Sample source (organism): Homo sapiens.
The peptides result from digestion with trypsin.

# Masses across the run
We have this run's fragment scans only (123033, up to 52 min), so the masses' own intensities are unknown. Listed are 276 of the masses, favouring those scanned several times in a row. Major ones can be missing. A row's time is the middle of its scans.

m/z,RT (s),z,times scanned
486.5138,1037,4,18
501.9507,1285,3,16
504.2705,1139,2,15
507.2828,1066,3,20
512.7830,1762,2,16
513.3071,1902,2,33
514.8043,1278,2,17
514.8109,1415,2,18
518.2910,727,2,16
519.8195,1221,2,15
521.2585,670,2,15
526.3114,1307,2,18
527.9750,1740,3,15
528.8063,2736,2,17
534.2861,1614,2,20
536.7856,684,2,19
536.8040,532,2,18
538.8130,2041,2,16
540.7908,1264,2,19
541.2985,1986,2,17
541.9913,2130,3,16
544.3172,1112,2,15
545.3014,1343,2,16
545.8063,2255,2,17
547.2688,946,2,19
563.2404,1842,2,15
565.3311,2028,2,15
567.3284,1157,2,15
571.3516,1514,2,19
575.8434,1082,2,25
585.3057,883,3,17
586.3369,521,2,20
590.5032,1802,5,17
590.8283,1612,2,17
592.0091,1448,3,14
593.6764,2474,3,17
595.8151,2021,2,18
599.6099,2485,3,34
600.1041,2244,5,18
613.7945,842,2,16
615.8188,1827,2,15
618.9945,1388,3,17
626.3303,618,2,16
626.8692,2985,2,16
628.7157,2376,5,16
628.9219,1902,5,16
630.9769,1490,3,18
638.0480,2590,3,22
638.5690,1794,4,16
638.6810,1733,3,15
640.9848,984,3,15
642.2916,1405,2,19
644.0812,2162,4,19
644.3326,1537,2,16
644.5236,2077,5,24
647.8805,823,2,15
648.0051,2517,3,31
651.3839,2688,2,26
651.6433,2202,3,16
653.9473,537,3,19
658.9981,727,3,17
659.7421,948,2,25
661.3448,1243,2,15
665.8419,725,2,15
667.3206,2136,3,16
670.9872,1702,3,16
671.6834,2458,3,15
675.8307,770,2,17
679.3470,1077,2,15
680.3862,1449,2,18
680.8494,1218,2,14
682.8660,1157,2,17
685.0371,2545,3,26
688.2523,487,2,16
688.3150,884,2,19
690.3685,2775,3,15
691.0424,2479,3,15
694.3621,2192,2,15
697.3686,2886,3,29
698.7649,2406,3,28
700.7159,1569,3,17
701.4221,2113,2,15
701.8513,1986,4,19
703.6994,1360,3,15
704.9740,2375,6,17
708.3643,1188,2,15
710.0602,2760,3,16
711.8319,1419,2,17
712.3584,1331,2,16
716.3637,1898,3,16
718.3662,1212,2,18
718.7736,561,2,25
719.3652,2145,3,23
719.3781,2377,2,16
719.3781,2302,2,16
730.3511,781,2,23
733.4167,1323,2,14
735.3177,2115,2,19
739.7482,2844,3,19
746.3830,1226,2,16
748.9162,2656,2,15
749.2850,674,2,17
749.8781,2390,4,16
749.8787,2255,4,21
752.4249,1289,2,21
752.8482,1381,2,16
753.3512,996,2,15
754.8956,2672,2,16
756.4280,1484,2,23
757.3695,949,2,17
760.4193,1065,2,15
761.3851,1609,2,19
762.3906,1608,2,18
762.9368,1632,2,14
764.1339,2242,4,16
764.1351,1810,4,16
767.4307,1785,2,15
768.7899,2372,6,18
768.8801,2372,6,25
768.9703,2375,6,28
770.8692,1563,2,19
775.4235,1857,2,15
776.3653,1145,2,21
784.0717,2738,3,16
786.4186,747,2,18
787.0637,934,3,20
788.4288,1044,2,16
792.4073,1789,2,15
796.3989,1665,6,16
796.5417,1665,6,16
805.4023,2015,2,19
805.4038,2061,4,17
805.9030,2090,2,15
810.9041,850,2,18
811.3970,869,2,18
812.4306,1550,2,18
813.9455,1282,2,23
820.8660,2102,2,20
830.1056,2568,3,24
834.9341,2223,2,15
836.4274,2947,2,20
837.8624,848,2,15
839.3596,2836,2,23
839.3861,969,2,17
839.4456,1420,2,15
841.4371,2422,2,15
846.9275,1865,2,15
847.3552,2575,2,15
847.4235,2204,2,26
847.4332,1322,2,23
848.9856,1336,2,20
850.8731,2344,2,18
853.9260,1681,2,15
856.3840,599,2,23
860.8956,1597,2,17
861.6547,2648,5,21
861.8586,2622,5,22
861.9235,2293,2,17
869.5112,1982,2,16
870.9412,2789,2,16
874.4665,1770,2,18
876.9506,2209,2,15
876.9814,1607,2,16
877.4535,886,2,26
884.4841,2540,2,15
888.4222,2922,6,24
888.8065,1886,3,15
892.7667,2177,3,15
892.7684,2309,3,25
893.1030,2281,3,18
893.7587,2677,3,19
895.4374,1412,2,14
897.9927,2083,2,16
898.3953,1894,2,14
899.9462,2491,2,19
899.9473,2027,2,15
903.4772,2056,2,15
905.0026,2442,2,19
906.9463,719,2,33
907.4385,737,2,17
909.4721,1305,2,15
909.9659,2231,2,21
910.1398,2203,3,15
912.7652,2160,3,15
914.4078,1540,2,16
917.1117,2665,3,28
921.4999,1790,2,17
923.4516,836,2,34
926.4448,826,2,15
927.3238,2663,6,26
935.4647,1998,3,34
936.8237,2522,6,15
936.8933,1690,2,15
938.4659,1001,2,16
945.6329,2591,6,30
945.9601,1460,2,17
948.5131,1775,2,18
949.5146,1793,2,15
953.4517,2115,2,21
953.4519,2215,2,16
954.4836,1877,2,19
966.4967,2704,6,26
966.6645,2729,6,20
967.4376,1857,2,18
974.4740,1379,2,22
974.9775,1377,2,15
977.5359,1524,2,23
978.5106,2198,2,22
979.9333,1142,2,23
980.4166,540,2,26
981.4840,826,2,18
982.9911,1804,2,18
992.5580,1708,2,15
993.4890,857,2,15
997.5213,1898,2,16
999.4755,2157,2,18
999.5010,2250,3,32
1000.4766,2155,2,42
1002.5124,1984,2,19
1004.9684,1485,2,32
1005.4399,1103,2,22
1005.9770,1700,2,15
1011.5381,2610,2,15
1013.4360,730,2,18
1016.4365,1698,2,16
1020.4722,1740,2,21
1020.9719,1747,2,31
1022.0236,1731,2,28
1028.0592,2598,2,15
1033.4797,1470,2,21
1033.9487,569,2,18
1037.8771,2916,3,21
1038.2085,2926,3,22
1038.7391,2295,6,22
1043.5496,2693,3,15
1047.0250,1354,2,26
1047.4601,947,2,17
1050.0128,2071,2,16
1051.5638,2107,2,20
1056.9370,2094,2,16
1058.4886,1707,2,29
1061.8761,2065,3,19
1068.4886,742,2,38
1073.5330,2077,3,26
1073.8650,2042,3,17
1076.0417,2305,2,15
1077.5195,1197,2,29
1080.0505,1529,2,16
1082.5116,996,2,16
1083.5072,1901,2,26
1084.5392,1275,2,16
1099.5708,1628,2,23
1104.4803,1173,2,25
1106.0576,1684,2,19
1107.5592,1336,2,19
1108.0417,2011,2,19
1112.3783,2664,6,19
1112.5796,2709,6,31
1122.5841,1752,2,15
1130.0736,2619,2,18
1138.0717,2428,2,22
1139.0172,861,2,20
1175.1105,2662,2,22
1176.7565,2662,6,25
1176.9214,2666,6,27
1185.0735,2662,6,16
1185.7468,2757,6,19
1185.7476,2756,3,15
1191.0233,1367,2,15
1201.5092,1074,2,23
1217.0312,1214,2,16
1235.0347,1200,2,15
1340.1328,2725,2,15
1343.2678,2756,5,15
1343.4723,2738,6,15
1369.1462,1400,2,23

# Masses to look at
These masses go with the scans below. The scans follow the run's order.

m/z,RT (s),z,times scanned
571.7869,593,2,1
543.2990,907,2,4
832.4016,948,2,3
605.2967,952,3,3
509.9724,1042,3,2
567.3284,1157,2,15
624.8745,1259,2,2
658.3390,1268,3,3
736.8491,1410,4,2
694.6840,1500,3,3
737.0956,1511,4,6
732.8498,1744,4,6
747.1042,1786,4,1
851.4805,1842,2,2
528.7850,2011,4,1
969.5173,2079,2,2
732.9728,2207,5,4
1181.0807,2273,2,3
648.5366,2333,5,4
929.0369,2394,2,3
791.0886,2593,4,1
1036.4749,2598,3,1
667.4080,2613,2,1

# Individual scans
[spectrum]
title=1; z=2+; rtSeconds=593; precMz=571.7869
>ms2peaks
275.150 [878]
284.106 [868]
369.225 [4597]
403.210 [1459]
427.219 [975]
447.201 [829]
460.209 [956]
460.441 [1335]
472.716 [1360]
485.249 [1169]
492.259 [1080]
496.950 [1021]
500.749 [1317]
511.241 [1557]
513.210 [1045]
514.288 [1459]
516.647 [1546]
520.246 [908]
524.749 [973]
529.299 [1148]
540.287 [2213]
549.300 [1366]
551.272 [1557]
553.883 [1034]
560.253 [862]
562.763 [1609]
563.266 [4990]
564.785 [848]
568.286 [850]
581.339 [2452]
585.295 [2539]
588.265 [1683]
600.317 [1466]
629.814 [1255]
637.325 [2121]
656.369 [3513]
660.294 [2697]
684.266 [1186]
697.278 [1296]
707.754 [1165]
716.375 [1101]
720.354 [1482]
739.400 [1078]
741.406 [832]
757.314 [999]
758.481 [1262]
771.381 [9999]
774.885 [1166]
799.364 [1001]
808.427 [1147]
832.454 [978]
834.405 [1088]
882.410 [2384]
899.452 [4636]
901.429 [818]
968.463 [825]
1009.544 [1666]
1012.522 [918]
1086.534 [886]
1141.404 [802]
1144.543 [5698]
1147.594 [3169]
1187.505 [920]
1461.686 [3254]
Peptide matches:
* N(+0.98)KQWSEPPR, 0.85
* NKQWSEPPR picked at isotope +1, 0.05
Ion assignments for the leading candidate: 369.225 (y3) | 563.266 (precursor-NH3++) | 585.295 (y5) | 757.314 (b6-NH3) | 771.381 (y6) | 882.410 (y7-NH3) | 899.452 (y7) | 968.463 (b8)

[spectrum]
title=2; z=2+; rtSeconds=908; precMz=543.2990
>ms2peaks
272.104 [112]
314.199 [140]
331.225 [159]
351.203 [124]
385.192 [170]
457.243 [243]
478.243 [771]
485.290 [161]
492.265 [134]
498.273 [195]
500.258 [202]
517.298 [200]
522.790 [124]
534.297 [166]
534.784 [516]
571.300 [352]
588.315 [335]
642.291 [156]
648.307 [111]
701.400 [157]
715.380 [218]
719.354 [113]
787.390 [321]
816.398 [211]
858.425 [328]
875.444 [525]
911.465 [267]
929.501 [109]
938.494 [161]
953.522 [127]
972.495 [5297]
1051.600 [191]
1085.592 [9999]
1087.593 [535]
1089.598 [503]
Peptide matches:
* IPACIAGERR, 0.99
Ion assignments: 272.104 (PAC internal) | 351.203 (y6++) | 385.192 (b4) | 478.243 (y9-NH3++) | 498.273 (b5) | 500.258 (y4-NH3) | 534.784 (precursor-NH3++) | 588.315 (y5) | 701.400 (y6) | 787.390 (y7-NH3) | 858.425 (y8-NH3) | 875.444 (y8) | 911.465 (b9) | 972.495 (y9)

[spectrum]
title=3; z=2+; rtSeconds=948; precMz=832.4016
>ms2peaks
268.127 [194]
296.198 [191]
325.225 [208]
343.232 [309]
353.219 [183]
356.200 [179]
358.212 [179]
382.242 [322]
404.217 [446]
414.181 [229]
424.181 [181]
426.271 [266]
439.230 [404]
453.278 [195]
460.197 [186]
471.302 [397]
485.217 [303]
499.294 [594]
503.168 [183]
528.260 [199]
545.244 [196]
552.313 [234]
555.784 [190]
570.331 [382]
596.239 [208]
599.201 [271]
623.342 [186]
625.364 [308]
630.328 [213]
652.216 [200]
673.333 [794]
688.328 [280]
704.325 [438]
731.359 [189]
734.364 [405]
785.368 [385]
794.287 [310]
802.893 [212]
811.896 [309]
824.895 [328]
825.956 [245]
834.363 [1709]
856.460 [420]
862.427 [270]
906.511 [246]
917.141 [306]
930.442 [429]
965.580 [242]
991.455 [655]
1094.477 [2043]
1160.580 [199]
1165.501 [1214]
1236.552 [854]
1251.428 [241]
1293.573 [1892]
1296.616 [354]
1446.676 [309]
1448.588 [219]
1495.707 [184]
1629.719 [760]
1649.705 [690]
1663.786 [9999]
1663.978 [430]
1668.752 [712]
Peptide matches:
* LGSLGAACEQTQTEGAK, 0.99
Ion assignments: 353.219 (b4-H2O) | 404.217 (y4) | 499.294 (b6) | 552.313 (b7-H2O) | 570.331 (b7) | 673.333 (b8) | 734.364 (y7) | 862.427 (y8) | 930.442 (b10) | 991.455 (y9) | 1094.477 (y10) | 1165.501 (y11) | 1236.552 (y12) | 1293.573 (y13) | 1446.676 (b15) | 1663.786 (precursor)

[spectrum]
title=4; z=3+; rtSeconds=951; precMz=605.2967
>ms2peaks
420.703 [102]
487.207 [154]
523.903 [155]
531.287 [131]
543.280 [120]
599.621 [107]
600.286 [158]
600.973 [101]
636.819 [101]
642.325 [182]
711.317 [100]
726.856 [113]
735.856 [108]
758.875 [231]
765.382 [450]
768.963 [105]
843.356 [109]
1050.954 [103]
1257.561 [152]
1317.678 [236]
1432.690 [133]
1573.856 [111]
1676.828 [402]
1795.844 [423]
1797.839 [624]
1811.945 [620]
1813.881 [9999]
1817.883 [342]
Peptide matches:
* HFPDRETWVDAERR, 0.90
Ion assignments: 599.621 (precursor-NH3+++) | 765.382 (y12++) | 1317.678 (y10) | 1432.690 (y11) | 1676.828 (y13) | 1813.881 (precursor)

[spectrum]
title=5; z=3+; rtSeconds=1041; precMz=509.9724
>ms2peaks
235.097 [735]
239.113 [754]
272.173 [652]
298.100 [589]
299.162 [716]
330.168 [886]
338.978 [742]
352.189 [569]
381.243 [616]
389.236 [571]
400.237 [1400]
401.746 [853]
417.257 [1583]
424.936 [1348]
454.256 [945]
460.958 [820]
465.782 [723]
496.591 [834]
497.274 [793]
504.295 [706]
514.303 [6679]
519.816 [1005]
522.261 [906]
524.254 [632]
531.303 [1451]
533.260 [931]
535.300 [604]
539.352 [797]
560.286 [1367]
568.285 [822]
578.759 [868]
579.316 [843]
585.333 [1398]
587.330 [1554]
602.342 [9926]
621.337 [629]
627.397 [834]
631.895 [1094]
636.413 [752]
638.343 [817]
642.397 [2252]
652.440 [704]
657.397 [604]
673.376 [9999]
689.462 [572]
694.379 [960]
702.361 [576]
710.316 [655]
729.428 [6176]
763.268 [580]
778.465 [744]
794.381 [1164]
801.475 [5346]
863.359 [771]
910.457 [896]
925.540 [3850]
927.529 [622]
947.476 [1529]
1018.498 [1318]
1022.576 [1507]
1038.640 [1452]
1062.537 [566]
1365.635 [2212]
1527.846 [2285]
Peptide matches:
* M(+15.99)KTLLPVSKPEIR, 0.55
Ion assignments: 400.237 (b7++) | 460.958 (y12+++) | 497.274 (y4-NH3) | 504.295 (precursor-NH3+++) | 514.303 (y4) | 519.816 (y9++) | 585.333 (b5-H2O) | 636.413 (b6-CH4SO) | 642.397 (y5) | 729.428 (y6) | 925.540 (y8) | 1038.640 (y9)

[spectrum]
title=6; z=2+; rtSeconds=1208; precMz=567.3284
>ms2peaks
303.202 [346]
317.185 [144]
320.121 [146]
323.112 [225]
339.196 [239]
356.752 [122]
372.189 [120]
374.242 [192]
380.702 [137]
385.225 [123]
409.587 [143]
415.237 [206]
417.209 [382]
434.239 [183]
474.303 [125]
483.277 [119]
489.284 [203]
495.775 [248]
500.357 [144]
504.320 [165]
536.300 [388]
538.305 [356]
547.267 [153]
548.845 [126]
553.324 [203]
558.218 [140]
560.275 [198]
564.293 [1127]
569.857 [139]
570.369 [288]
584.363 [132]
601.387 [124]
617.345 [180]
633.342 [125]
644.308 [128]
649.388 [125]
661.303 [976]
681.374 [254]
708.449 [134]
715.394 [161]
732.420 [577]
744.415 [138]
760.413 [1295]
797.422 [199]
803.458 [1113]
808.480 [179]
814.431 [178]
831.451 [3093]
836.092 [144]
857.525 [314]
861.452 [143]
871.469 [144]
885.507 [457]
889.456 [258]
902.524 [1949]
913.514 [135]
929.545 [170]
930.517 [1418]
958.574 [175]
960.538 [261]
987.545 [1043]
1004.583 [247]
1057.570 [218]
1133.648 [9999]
Peptide matches:
* RPYFPVAVGK, 0.99
Ion assignments: 303.202 (y3) | 374.242 (y4) | 415.237 (FPVA internal) | 489.284 (y9++) | 536.300 (a4) | 547.267 (b4-NH3) | 553.324 (y6-NH3) | 564.293 (b4) | 570.369 (y6) | 644.308 (b5-NH3) | 732.420 (a6) | 760.413 (b6) | 803.458 (a7) | 814.431 (b7-NH3) | 831.451 (b7) | 902.524 (a8) | 930.517 (b8) | 987.545 (b9) | 1133.648 (precursor)

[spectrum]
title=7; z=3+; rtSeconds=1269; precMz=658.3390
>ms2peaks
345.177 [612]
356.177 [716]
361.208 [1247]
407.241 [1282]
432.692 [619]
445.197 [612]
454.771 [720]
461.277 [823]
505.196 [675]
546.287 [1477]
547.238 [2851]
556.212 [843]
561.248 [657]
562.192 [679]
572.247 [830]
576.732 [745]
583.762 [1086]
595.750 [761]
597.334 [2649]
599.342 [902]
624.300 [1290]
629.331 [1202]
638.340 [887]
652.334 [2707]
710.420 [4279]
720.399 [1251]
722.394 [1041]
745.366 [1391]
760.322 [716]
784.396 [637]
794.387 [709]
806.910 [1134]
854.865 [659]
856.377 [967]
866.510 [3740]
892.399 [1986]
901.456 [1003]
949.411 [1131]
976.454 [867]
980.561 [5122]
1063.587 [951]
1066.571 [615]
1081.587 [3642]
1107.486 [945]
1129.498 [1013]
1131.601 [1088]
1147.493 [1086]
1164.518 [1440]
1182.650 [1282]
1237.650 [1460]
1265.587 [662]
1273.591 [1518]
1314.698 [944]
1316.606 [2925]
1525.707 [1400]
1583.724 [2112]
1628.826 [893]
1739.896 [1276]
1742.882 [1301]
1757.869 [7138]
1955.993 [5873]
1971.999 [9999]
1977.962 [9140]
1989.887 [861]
Peptide matches:
* SKESDIMTTNGVIHVVDK, 0.99
Ion assignments: 345.177 (b3) | 361.208 (y3) | 407.241 (GVIH internal) | 547.238 (b5) | 597.334 (y5) | 629.331 (y17+++) | 652.334 (precursor-H2O+++) | 710.420 (y6) | 806.910 (b15++) | 866.510 (y8) | 892.399 (b8) | 980.561 (y9) | 1063.587 (y10-H2O) | 1081.587 (y10) | 1107.486 (b10) | 1147.493 (b11-NH3) | 1164.518 (b11) | 1182.650 (y11) | 1628.826 (y15) | 1757.869 (y16)

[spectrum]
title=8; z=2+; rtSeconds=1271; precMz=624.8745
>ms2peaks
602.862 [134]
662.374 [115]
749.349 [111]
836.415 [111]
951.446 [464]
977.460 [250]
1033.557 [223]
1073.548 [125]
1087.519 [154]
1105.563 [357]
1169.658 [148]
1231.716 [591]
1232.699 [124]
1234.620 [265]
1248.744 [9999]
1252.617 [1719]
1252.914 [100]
Peptide matches:
* RVSYVGLVTVR, 0.60
Ion assignments: 662.374 (b6) | 1248.744 (precursor)

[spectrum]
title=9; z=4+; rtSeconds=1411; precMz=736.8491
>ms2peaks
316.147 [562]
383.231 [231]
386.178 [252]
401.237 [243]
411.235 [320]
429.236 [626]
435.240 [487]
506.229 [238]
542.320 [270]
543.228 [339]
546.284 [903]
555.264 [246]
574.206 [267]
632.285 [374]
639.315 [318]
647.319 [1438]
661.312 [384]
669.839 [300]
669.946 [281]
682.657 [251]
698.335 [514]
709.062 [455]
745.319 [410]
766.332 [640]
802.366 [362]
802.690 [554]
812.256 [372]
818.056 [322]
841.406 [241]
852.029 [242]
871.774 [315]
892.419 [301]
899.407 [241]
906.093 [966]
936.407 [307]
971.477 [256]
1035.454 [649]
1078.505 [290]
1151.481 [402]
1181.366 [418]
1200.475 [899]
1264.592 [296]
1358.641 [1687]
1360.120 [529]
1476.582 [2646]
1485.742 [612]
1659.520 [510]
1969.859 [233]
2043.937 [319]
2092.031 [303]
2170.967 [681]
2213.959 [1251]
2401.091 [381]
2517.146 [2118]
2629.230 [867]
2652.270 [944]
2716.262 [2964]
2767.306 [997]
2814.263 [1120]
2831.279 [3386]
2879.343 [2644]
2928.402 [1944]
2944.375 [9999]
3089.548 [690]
Peptide matches:
* IDSLLENDRQQTHMLDVM(+15.99)QDHFSR, 0.99
Ion assignments: 316.147 (b3) | 386.178 (y6-H2O++) | 429.236 (b4) | 542.320 (b5) | 546.284 (y4) | 632.285 (y10++) | 661.312 (y5) | 698.335 (b12-H2O++) | 766.332 (y12++) | 841.406 (b14++) | 906.093 (y22+++) | 936.407 (y7) | 971.477 (y8-CH4SO) | 1035.454 (y8) | 1078.505 (b18++) | 1358.641 (y22++) | 2092.031 (b18-CH4SO) | 2629.230 (y21) | 2652.270 (y22-CH4SO) | 2716.262 (y22) | 2767.306 (y23-CH4SO) | 2814.263 (y23-NH3) | 2831.279 (y23) | 2944.375 (precursor)

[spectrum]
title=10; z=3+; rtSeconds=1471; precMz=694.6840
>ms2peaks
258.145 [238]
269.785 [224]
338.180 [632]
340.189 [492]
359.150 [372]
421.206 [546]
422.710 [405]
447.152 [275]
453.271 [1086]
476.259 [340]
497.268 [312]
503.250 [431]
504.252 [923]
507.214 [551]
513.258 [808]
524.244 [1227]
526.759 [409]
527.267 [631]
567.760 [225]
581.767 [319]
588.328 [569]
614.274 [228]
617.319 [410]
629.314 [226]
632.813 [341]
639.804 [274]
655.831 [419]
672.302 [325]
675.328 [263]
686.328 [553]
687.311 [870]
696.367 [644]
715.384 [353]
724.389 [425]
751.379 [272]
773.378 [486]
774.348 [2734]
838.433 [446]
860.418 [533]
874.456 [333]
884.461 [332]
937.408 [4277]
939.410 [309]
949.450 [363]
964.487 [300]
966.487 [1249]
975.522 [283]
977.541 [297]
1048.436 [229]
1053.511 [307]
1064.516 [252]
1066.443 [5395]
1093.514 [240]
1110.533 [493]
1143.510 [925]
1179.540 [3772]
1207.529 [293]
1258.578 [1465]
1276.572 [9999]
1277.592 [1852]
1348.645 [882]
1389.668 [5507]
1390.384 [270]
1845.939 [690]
Peptide matches: not identified

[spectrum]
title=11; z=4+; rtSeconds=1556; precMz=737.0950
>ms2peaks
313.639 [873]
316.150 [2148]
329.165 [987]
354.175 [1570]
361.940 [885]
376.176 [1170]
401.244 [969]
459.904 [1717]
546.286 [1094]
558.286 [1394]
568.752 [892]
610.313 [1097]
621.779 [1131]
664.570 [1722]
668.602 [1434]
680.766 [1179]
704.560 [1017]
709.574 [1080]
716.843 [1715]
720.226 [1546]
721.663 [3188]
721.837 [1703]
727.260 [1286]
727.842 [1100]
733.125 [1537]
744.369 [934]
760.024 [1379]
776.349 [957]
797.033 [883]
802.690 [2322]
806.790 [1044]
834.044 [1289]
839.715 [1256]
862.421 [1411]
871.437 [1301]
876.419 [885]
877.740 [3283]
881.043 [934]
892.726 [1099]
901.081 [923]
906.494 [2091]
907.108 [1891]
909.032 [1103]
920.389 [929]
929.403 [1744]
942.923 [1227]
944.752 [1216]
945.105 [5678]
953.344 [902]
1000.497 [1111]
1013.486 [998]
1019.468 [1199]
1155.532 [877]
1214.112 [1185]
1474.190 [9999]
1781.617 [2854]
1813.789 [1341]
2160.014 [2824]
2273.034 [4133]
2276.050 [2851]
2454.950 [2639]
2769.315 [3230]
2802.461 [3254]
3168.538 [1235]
Peptide matches:
* IDSLLEN(+0.98)DRQQTHM(+15.99)LDVMQDHFSR, 0.35
* IDSLLENDRQQ(+0.98)THM(+15.99)LDVMQDHFSR, 0.10
* IDSLLENDRQ(+0.98)QTHM(+15.99)LDVMQDHFSR, 0.10
Ion assignments for the leading candidate: 316.150 (b3) | 546.286 (y4) | 839.715 (y20+++) | 920.389 (y7) | 944.752 (y23+++) | 1013.486 (b17++) | 1019.468 (y8) | 2160.014 (y17)

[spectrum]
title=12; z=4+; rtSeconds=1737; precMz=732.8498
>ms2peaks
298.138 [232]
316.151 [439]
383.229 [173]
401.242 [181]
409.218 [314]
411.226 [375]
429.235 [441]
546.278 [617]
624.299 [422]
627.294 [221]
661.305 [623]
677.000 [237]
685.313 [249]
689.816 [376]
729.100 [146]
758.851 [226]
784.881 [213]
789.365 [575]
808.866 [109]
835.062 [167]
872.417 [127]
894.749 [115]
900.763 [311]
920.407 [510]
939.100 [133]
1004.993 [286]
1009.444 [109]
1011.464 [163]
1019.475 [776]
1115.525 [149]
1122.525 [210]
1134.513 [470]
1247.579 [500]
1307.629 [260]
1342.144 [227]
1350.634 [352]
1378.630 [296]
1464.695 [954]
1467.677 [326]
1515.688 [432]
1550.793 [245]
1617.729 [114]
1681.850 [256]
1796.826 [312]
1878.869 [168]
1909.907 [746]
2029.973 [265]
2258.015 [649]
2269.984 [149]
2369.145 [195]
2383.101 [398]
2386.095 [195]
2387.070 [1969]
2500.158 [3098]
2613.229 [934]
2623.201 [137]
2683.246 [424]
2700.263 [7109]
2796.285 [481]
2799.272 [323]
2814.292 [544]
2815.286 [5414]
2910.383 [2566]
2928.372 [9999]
Against scan 9, the neutral mass is about 16.00 Da lighter. The peaks in common include that scan's b3, b4, y4 and y5. Shifted by that mass, divided by the ion's charge: that scan's y7 to 920.407, y8 to 1019.475, y10++ to 624.299, y21 to 2613.229, y22 to 2700.263.
Peptide matches:
* IDSLLENDRQQTHMLDVMQDHFSR, 0.99
Ion assignments: 298.138 (b3-H2O) | 316.151 (b3) | 401.242 (a4) | 409.218 (y3) | 411.226 (b4-H2O) | 429.235 (b4) | 546.278 (y4) | 624.299 (y10++) | 661.305 (y5) | 689.816 (y11++) | 789.365 (y6) | 808.866 (y13++) | 900.763 (y22+++) | 920.407 (y7) | 939.100 (y23+++) | 1004.993 (b17++) | 1019.475 (y8) | 1134.513 (y9) | 1247.579 (y10) | 1350.634 (y22++) | 1378.630 (y11) | 1464.695 (precursor++) | 1515.688 (y12) | 1909.907 (b16) | 2258.015 (y18) | 2383.101 (b20) | 2387.070 (y19) | 2500.158 (y20) | 2613.229 (y21) | 2683.246 (y22-NH3) | 2700.263 (y22) | 2815.286 (y23) | 2928.372 (precursor)

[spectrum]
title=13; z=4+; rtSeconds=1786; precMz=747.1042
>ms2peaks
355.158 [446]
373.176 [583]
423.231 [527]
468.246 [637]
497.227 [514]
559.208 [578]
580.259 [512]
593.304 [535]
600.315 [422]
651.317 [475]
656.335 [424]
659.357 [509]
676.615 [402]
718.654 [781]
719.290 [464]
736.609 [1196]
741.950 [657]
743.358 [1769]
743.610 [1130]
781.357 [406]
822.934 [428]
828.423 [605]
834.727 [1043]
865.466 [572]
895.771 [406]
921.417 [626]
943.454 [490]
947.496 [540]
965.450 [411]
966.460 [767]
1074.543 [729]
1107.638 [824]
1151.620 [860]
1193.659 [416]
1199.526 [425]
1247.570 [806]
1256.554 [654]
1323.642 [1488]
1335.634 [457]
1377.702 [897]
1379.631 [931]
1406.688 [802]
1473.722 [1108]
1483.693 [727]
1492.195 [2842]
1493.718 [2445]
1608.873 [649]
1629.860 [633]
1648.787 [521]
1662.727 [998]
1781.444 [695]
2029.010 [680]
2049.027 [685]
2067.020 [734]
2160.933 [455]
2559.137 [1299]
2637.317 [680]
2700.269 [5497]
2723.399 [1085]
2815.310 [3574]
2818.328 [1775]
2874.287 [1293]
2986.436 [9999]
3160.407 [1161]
Peptide matches:
* (+57.02)-IDSLLENDRQQTHMLDVMQDHFSR, 0.30
* ID(+57.02)SLLENDRQQTHMLDVMQDHFSR, 0.05
Ion assignments for the leading candidate: 355.158 (b3-H2O) | 373.176 (b3) | 468.246 (b4-H2O) | 1247.570 (y10) | 2559.137 (b21-H2O) | 2700.269 (y22) | 2815.310 (y23)

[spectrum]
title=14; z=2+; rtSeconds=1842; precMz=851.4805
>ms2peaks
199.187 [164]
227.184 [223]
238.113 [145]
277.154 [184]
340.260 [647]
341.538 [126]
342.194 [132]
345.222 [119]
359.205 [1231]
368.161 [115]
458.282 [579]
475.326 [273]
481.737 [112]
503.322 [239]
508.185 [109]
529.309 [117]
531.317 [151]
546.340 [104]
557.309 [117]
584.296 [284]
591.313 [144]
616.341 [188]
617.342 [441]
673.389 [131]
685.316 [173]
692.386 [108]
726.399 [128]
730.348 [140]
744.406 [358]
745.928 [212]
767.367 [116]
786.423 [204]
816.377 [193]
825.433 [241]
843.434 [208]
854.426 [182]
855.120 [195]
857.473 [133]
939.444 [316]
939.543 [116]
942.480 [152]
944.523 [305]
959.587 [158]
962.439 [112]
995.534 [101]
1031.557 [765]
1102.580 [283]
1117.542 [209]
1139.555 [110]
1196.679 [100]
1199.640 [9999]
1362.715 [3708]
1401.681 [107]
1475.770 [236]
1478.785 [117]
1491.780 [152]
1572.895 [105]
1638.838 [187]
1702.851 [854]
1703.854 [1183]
Peptide matches: no peptide assigned

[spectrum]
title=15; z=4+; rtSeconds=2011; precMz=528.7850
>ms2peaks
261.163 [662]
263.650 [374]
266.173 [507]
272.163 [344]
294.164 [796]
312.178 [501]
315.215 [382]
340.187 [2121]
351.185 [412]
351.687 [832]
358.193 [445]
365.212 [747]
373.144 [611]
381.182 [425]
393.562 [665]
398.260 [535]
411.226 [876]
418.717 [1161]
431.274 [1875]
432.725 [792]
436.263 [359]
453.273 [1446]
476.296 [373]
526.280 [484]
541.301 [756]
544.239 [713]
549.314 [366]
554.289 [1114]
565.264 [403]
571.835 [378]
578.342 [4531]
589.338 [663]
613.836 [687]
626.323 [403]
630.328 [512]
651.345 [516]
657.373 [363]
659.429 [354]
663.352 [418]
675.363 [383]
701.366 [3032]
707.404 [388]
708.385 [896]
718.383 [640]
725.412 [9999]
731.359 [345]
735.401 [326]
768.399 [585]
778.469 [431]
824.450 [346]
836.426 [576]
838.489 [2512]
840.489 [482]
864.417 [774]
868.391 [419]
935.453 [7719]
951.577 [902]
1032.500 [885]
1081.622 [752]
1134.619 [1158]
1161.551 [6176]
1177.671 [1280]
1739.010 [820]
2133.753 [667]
Peptide matches:
* RHPYFYAPELLFFAK(+57.02)R, 0.70
Ion assignments: 266.173 (a2) | 294.164 (b2) | 340.187 (PEL internal) | 351.185 (b5++) | 411.226 (APEL internal) | 431.274 (y3) | 453.273 (PELL internal) | 476.296 (y7++) | 554.289 (b4) | 578.342 (y4) | 589.338 (y9++) | 708.385 (y5-NH3) | 725.412 (y5) | 836.426 (a6) | 838.489 (y6) | 864.417 (b6) | 935.453 (b7) | 951.577 (y7) | 1032.500 (b8) | 1161.551 (b9) | 1177.671 (y9)

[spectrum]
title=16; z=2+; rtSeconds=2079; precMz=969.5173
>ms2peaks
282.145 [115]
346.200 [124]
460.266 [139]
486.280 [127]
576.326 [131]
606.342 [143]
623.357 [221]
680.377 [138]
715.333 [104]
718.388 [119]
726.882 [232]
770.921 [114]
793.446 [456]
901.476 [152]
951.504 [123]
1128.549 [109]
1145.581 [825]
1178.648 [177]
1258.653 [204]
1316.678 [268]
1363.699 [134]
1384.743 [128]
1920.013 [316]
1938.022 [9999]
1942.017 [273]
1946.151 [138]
Peptide matches:
* LAVTTHGLPCLAWASAQAK, 0.90
Ion assignments: 623.357 (b6) | 680.377 (b7) | 726.882 (y14++) | 793.446 (b8) | 1128.549 (y11-NH3) | 1145.581 (y11) | 1258.653 (y12) | 1363.699 (b13) | 1938.022 (precursor)

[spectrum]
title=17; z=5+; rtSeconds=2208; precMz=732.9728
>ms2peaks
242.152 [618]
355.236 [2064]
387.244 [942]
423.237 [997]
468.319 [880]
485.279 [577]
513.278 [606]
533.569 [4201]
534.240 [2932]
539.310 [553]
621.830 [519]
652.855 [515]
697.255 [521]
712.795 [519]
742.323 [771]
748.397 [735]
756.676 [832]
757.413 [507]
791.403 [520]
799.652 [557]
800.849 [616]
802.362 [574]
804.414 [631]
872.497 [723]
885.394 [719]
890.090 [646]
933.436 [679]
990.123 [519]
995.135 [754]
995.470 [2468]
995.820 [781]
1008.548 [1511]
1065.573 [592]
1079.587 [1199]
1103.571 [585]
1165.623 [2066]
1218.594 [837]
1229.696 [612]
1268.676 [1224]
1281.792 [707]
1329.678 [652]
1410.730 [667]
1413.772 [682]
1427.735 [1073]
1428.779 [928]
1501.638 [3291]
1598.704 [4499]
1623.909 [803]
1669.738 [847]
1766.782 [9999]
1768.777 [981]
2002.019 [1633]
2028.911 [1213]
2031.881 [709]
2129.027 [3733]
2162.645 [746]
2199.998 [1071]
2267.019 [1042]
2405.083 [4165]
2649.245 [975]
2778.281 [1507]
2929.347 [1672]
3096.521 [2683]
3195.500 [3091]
Peptide matches:
* LLQLPLGFLYVHHTYVPAPPCTDFTRCAANM(+15.99)R, 0.70
* LLQLPLGFLYVHHTYVPAPP(+15.99)CTDFTRCAANMR, 0.15
Ion assignments for the leading candidate: 242.152 (LQ internal) | 355.236 (b3) | 468.319 (b4) | 533.569 (y14+++) | 742.323 (y13-H2O++) | 933.436 (y17++) | 995.135 (y26+++) | 995.470 (y26+++ M+1) | 1501.638 (y13) | 1598.704 (y14) | 1669.738 (y15) | 1766.782 (y16) | 2028.911 (y18) | 2267.019 (y20)

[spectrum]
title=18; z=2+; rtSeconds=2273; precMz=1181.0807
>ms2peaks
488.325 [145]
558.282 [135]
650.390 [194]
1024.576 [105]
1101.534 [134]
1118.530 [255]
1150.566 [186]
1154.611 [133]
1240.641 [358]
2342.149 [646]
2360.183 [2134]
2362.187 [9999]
Peptide matches: none found

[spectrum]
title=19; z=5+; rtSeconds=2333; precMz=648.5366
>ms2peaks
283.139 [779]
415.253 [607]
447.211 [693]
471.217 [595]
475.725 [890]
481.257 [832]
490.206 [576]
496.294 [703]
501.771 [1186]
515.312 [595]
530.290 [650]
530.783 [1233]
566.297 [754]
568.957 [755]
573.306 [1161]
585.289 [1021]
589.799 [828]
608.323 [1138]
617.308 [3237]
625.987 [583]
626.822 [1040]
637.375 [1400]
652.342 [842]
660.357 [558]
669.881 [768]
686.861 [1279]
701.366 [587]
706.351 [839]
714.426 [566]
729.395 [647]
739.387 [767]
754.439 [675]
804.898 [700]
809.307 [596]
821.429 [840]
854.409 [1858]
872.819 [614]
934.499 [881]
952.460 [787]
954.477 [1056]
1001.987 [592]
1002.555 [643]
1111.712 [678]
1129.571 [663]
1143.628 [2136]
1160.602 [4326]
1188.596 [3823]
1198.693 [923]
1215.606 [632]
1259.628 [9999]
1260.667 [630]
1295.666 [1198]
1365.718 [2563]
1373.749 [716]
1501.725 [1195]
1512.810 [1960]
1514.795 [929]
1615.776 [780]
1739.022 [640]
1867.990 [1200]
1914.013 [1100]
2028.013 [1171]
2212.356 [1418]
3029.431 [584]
Peptide matches:
* RFLVHDSFWALPEQFLGNKVDSYGGSLR, 0.90
Ion assignments: 501.771 (b8++) | 589.799 (y11-NH3++) | 626.822 (y12++) | 652.342 (y6) | 686.861 (b11++) | 739.387 (y7) | 854.409 (y8) | 1160.602 (a9) | 1188.596 (b9) | 1259.628 (b10) | 1365.718 (y13) | 1512.810 (y14)

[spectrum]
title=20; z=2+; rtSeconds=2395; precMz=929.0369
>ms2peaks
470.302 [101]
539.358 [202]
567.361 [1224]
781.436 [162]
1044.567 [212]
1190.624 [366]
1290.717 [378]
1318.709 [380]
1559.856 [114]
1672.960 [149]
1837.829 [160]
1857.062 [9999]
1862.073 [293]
Peptide matches:
* ALLQLKDFDFVPPVVR, 0.90
Ion assignments: 470.302 (y4) | 539.358 (b5) | 567.361 (y5) | 1044.567 (b9) | 1190.624 (y10) | 1290.717 (b11) | 1318.709 (y11) | 1559.856 (y13) | 1672.960 (y14) | 1857.062 (precursor)

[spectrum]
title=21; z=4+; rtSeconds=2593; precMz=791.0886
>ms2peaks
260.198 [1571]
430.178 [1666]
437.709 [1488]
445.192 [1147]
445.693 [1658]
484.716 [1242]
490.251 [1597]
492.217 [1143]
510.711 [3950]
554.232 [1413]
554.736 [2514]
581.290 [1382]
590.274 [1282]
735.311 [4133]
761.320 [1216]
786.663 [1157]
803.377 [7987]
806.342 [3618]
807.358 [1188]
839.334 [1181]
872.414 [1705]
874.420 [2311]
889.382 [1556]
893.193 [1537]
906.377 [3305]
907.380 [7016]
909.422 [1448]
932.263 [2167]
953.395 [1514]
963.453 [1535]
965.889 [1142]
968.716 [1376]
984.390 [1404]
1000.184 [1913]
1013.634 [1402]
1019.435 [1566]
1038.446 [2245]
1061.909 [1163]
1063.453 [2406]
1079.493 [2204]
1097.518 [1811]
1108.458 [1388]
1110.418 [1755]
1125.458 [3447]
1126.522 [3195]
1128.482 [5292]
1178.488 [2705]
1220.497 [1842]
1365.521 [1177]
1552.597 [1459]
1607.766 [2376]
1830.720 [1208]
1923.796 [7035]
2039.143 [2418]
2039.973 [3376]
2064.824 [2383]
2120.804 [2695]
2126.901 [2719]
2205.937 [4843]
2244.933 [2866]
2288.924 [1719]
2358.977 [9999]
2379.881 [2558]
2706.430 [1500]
Peptide matches:
* YRGDQDATMSILDISMM(+15.99)TGFAPDTDDLK plus a calcium ion in place of two protons (+37.947 Da), site not determined, 0.20
* YRGDQDATMSILDISM(+15.99)MTGFAPDTDDLK with a calcium ion in place of two protons (+37.947 Da); the site is not settled, 0.15
Ion assignments for the leading candidate: 260.198 (y2) | 437.709 (y8++) | 445.192 (b8-H2O++) | 445.693 (b8-NH3++) | 490.251 (y4) | 492.217 (b4) | 510.711 (b9-H2O++) | 554.232 (b10-H2O++) | 590.274 (y11++) | 735.311 (b6) | 803.377 (y7) | 806.342 (b7) | 874.420 (y8) | 889.382 (b8-H2O) | 907.380 (b8) | 953.395 (y17-H2O++) | 1038.446 (b9) | 1108.458 (b10-NH3) | 1125.458 (b10) | 1178.488 (y21++) | 1923.796 (y17) | 2358.977 (b21)

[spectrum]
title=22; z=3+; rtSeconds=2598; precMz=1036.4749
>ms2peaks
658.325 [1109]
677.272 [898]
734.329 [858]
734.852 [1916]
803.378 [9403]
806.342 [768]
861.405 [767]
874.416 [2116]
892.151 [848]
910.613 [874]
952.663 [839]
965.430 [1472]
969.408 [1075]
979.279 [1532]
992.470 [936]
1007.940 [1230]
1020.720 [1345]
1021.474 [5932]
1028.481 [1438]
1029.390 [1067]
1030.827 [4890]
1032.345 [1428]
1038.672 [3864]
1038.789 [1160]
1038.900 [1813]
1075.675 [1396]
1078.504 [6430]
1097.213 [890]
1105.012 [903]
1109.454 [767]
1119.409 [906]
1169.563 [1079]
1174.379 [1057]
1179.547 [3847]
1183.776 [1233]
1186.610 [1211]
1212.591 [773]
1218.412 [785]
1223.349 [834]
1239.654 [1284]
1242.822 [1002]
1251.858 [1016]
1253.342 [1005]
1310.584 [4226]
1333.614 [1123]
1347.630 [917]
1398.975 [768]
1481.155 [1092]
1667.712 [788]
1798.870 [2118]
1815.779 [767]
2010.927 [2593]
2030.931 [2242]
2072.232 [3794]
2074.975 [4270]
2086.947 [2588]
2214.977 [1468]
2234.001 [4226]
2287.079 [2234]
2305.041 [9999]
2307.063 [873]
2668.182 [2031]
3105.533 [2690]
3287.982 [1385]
Peptide matches:
* YRGDQDATMSILDISMMTGFAPDTDDLK, 0.90
Ion assignments: 803.378 (y7) | 806.342 (b7) | 874.416 (y8) | 1021.474 (y9) | 1078.504 (y10) | 1179.547 (y11) | 1310.584 (y12) | 1333.614 (b12-H2O) | 1481.155 (b27++) | 2086.947 (b19) | 2234.001 (b20) | 2305.041 (b21)

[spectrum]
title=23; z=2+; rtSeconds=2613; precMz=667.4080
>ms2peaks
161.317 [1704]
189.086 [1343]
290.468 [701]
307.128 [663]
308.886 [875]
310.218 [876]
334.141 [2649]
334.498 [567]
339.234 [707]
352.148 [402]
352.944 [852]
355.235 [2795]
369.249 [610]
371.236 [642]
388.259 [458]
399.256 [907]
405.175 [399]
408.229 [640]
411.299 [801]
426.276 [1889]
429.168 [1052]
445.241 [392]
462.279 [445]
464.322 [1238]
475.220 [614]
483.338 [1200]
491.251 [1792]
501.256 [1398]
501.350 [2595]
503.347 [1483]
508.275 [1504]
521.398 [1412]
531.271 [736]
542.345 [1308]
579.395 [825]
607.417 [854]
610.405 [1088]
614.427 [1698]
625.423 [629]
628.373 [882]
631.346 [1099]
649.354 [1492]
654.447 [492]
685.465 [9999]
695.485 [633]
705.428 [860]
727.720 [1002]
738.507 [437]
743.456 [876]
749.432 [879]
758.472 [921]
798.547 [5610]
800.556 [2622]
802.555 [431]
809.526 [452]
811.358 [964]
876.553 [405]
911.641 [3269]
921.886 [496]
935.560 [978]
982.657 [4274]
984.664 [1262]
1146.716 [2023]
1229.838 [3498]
Peptide matches:
* TSYALLALLQLK, 0.99
Ion assignments: 189.086 (b2) | 334.141 (b3-H2O) | 352.148 (b3) | 355.235 (LLQ internal) | 369.249 (ALLA internal) | 371.236 (y3-NH3) | 388.259 (y3) | 405.175 (b4-H2O) | 411.299 (LLAL internal) | 614.427 (y5) | 631.346 (b6-H2O) | 649.354 (b6) | 685.465 (y6) | 798.547 (y7) | 911.641 (y8) | 982.657 (y9)

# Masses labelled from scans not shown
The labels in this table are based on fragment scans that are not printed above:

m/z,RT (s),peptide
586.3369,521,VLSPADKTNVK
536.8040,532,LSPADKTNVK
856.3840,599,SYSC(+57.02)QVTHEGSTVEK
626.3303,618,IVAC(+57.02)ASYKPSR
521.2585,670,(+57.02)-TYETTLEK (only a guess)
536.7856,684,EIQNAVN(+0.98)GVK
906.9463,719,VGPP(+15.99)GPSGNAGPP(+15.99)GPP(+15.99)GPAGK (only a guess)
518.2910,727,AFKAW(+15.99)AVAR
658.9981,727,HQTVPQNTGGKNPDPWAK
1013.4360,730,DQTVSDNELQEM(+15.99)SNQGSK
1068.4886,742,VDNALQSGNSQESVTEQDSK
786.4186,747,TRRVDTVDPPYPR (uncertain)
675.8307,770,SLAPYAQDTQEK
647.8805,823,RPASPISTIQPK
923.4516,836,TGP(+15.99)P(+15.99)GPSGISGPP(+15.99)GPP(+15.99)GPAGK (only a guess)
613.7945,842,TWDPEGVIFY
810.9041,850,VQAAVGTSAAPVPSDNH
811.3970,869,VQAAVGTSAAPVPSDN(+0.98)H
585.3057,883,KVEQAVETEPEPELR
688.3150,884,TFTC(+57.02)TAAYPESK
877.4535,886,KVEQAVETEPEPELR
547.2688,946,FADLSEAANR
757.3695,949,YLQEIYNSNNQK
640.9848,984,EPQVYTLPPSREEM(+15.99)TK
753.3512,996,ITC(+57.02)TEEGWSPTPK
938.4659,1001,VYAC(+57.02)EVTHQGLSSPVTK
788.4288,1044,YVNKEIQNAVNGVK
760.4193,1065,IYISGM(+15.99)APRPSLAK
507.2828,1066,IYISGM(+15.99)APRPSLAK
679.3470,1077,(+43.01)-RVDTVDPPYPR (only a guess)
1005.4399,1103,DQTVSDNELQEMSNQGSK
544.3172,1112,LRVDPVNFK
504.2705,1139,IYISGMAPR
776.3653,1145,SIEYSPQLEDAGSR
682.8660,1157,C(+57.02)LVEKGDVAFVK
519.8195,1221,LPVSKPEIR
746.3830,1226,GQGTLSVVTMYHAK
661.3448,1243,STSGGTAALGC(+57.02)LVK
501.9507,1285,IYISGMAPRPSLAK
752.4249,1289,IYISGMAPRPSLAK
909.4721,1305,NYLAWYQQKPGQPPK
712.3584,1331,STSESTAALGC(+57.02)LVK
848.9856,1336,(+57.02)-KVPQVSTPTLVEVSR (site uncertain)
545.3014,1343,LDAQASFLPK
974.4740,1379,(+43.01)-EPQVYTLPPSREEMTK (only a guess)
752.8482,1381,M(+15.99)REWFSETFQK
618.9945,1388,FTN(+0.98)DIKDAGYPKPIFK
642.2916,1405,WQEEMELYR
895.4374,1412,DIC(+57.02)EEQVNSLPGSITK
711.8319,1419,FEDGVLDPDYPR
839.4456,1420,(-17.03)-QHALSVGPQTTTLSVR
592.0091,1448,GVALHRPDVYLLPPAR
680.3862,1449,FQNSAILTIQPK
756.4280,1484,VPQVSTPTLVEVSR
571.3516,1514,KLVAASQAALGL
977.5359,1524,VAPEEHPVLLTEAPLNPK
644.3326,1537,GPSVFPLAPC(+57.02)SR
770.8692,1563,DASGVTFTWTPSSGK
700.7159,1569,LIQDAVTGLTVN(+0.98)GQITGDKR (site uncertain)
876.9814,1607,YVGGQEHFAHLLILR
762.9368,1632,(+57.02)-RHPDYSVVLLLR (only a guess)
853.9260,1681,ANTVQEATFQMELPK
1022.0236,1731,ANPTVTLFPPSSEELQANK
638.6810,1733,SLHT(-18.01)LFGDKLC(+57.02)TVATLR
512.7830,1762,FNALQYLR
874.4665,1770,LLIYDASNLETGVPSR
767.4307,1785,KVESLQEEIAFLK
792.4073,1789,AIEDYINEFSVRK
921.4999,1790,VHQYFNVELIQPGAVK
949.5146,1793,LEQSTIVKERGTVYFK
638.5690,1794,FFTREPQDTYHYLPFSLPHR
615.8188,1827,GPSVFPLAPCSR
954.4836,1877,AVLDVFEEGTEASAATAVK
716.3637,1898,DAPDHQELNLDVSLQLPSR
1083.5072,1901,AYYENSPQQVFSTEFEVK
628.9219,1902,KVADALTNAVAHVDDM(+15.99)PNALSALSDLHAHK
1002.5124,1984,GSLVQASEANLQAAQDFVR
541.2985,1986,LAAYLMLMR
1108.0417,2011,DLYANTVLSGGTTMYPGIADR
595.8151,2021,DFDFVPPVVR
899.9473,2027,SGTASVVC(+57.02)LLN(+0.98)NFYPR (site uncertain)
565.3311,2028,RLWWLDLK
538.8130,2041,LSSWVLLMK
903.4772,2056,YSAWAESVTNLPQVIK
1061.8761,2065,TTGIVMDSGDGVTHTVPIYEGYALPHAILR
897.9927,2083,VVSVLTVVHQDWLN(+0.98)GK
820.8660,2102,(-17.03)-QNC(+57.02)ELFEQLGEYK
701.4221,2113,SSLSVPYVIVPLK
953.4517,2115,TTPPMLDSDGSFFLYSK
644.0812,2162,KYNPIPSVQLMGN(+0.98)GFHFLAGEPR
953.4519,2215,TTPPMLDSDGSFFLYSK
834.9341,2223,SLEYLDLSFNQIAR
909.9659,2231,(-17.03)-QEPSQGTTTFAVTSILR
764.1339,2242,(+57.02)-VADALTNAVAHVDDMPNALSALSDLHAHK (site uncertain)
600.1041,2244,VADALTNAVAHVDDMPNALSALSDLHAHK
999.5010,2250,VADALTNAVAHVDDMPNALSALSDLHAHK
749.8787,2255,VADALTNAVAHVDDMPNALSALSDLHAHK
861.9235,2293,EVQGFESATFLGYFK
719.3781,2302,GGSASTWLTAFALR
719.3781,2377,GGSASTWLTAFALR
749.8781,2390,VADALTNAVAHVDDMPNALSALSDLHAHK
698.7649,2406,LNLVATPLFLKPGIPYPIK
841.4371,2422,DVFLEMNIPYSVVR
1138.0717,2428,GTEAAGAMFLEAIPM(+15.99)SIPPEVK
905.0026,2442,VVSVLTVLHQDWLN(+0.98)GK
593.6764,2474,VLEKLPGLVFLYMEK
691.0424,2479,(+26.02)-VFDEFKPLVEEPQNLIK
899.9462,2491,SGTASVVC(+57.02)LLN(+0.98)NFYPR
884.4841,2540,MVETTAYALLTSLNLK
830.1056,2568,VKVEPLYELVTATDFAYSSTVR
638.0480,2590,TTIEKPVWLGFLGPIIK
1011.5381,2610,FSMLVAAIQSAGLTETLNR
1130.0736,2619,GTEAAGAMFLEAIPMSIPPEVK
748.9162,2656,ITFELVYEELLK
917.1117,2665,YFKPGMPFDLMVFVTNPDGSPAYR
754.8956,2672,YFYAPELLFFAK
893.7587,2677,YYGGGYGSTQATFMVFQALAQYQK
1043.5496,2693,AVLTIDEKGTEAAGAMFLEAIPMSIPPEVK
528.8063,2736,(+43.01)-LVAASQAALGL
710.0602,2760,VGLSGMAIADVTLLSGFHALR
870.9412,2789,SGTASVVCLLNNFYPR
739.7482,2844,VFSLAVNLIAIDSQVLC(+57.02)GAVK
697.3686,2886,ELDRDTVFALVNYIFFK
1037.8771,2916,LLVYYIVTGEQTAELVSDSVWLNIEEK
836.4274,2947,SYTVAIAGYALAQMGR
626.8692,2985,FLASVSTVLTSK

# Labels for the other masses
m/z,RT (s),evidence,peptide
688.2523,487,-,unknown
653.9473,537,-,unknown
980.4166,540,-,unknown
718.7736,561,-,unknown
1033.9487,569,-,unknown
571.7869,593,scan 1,N(+0.98)KQWSEPPR
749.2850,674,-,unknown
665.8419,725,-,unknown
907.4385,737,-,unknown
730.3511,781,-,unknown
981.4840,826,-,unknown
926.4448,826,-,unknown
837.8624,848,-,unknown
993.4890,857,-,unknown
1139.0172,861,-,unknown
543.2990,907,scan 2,IPACIAGERR
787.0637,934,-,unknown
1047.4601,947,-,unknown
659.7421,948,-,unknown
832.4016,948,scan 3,LGSLGAACEQTQTEGAK
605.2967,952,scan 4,HFPDRETWVDAERR
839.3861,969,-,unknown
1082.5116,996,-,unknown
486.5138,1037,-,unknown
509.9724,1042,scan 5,M(+15.99)KTLLPVSKPEIR (uncertain)
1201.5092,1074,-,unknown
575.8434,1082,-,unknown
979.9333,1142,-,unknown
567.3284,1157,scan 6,RPYFPVAVGK
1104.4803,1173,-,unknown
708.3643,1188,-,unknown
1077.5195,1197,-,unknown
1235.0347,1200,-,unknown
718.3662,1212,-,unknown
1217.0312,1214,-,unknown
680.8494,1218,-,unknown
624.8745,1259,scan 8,RVSYVGLVTVR (uncertain)
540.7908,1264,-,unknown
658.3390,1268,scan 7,SKESDIMTTNGVIHVVDK
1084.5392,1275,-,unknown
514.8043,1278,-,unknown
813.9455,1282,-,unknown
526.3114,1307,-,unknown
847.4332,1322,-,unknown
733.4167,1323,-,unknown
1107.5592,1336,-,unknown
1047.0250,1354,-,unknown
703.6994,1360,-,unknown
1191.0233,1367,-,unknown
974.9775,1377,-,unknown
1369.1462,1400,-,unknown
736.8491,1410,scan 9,IDSLLENDRQQTHMLDVM(+15.99)QDHFSR
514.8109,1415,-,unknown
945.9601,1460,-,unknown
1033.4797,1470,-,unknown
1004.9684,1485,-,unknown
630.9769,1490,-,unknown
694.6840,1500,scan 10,unknown
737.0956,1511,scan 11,IDSLLEN(+0.98)DRQQTHM(+15.99)LDVMQDHFSR (only a guess)
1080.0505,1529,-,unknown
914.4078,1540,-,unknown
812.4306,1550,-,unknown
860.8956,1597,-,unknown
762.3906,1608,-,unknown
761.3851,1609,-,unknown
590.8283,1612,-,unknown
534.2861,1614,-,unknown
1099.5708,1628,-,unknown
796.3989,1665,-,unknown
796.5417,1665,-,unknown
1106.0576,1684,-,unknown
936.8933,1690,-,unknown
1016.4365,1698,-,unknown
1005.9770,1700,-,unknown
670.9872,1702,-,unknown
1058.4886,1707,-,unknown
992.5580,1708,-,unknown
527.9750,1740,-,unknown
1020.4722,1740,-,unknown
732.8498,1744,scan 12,IDSLLENDRQQTHMLDVMQDHFSR
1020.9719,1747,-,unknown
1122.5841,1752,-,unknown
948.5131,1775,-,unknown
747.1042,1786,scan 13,(+57.02)-IDSLLENDRQQTHMLDVMQDHFSR (only a guess)
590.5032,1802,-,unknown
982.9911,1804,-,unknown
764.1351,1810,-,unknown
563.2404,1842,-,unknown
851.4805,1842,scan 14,unknown
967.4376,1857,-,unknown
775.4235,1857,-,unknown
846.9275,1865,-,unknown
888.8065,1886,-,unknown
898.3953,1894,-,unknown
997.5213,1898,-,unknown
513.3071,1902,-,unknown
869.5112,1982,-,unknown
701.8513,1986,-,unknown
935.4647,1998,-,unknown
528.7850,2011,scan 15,RHPYFYAPELLFFAK(+57.02)R (uncertain)
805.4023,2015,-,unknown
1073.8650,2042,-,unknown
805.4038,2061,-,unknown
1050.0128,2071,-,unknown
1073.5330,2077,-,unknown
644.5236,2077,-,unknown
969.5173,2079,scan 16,LAVTTHGLPCLAWASAQAK
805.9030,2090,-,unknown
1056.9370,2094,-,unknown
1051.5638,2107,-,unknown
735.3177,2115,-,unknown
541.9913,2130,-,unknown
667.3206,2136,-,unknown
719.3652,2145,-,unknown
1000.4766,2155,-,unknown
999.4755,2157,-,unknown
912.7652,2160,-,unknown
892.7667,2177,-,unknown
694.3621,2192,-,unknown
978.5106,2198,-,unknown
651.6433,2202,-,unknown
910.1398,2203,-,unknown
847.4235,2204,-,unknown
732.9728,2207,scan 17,LLQLPLGFLYVHHTYVPAPPCTDFTRCAANM(+15.99)R (site uncertain)
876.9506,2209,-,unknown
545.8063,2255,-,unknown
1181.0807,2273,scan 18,unknown
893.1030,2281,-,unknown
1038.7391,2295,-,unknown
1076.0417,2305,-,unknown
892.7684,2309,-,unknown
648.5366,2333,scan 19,RFLVHDSFWALPEQFLGNKVDSYGGSLR
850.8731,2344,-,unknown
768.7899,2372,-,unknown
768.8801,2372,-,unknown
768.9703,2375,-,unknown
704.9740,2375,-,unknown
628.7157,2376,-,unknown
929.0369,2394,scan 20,ALLQLKDFDFVPPVVR
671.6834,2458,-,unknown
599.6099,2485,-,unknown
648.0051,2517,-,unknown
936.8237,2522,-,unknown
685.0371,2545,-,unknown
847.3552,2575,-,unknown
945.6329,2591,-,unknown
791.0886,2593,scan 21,"YRGDQDATMSILDISMM(+15.99)TGFAPDTDDLK and a calcium ion in place of two protons (+37.947 Da), position not fixed by the fragments (only a guess)"
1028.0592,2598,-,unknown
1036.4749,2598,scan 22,YRGDQDATMSILDISMMTGFAPDTDDLK
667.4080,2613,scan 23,TSYALLALLQLK
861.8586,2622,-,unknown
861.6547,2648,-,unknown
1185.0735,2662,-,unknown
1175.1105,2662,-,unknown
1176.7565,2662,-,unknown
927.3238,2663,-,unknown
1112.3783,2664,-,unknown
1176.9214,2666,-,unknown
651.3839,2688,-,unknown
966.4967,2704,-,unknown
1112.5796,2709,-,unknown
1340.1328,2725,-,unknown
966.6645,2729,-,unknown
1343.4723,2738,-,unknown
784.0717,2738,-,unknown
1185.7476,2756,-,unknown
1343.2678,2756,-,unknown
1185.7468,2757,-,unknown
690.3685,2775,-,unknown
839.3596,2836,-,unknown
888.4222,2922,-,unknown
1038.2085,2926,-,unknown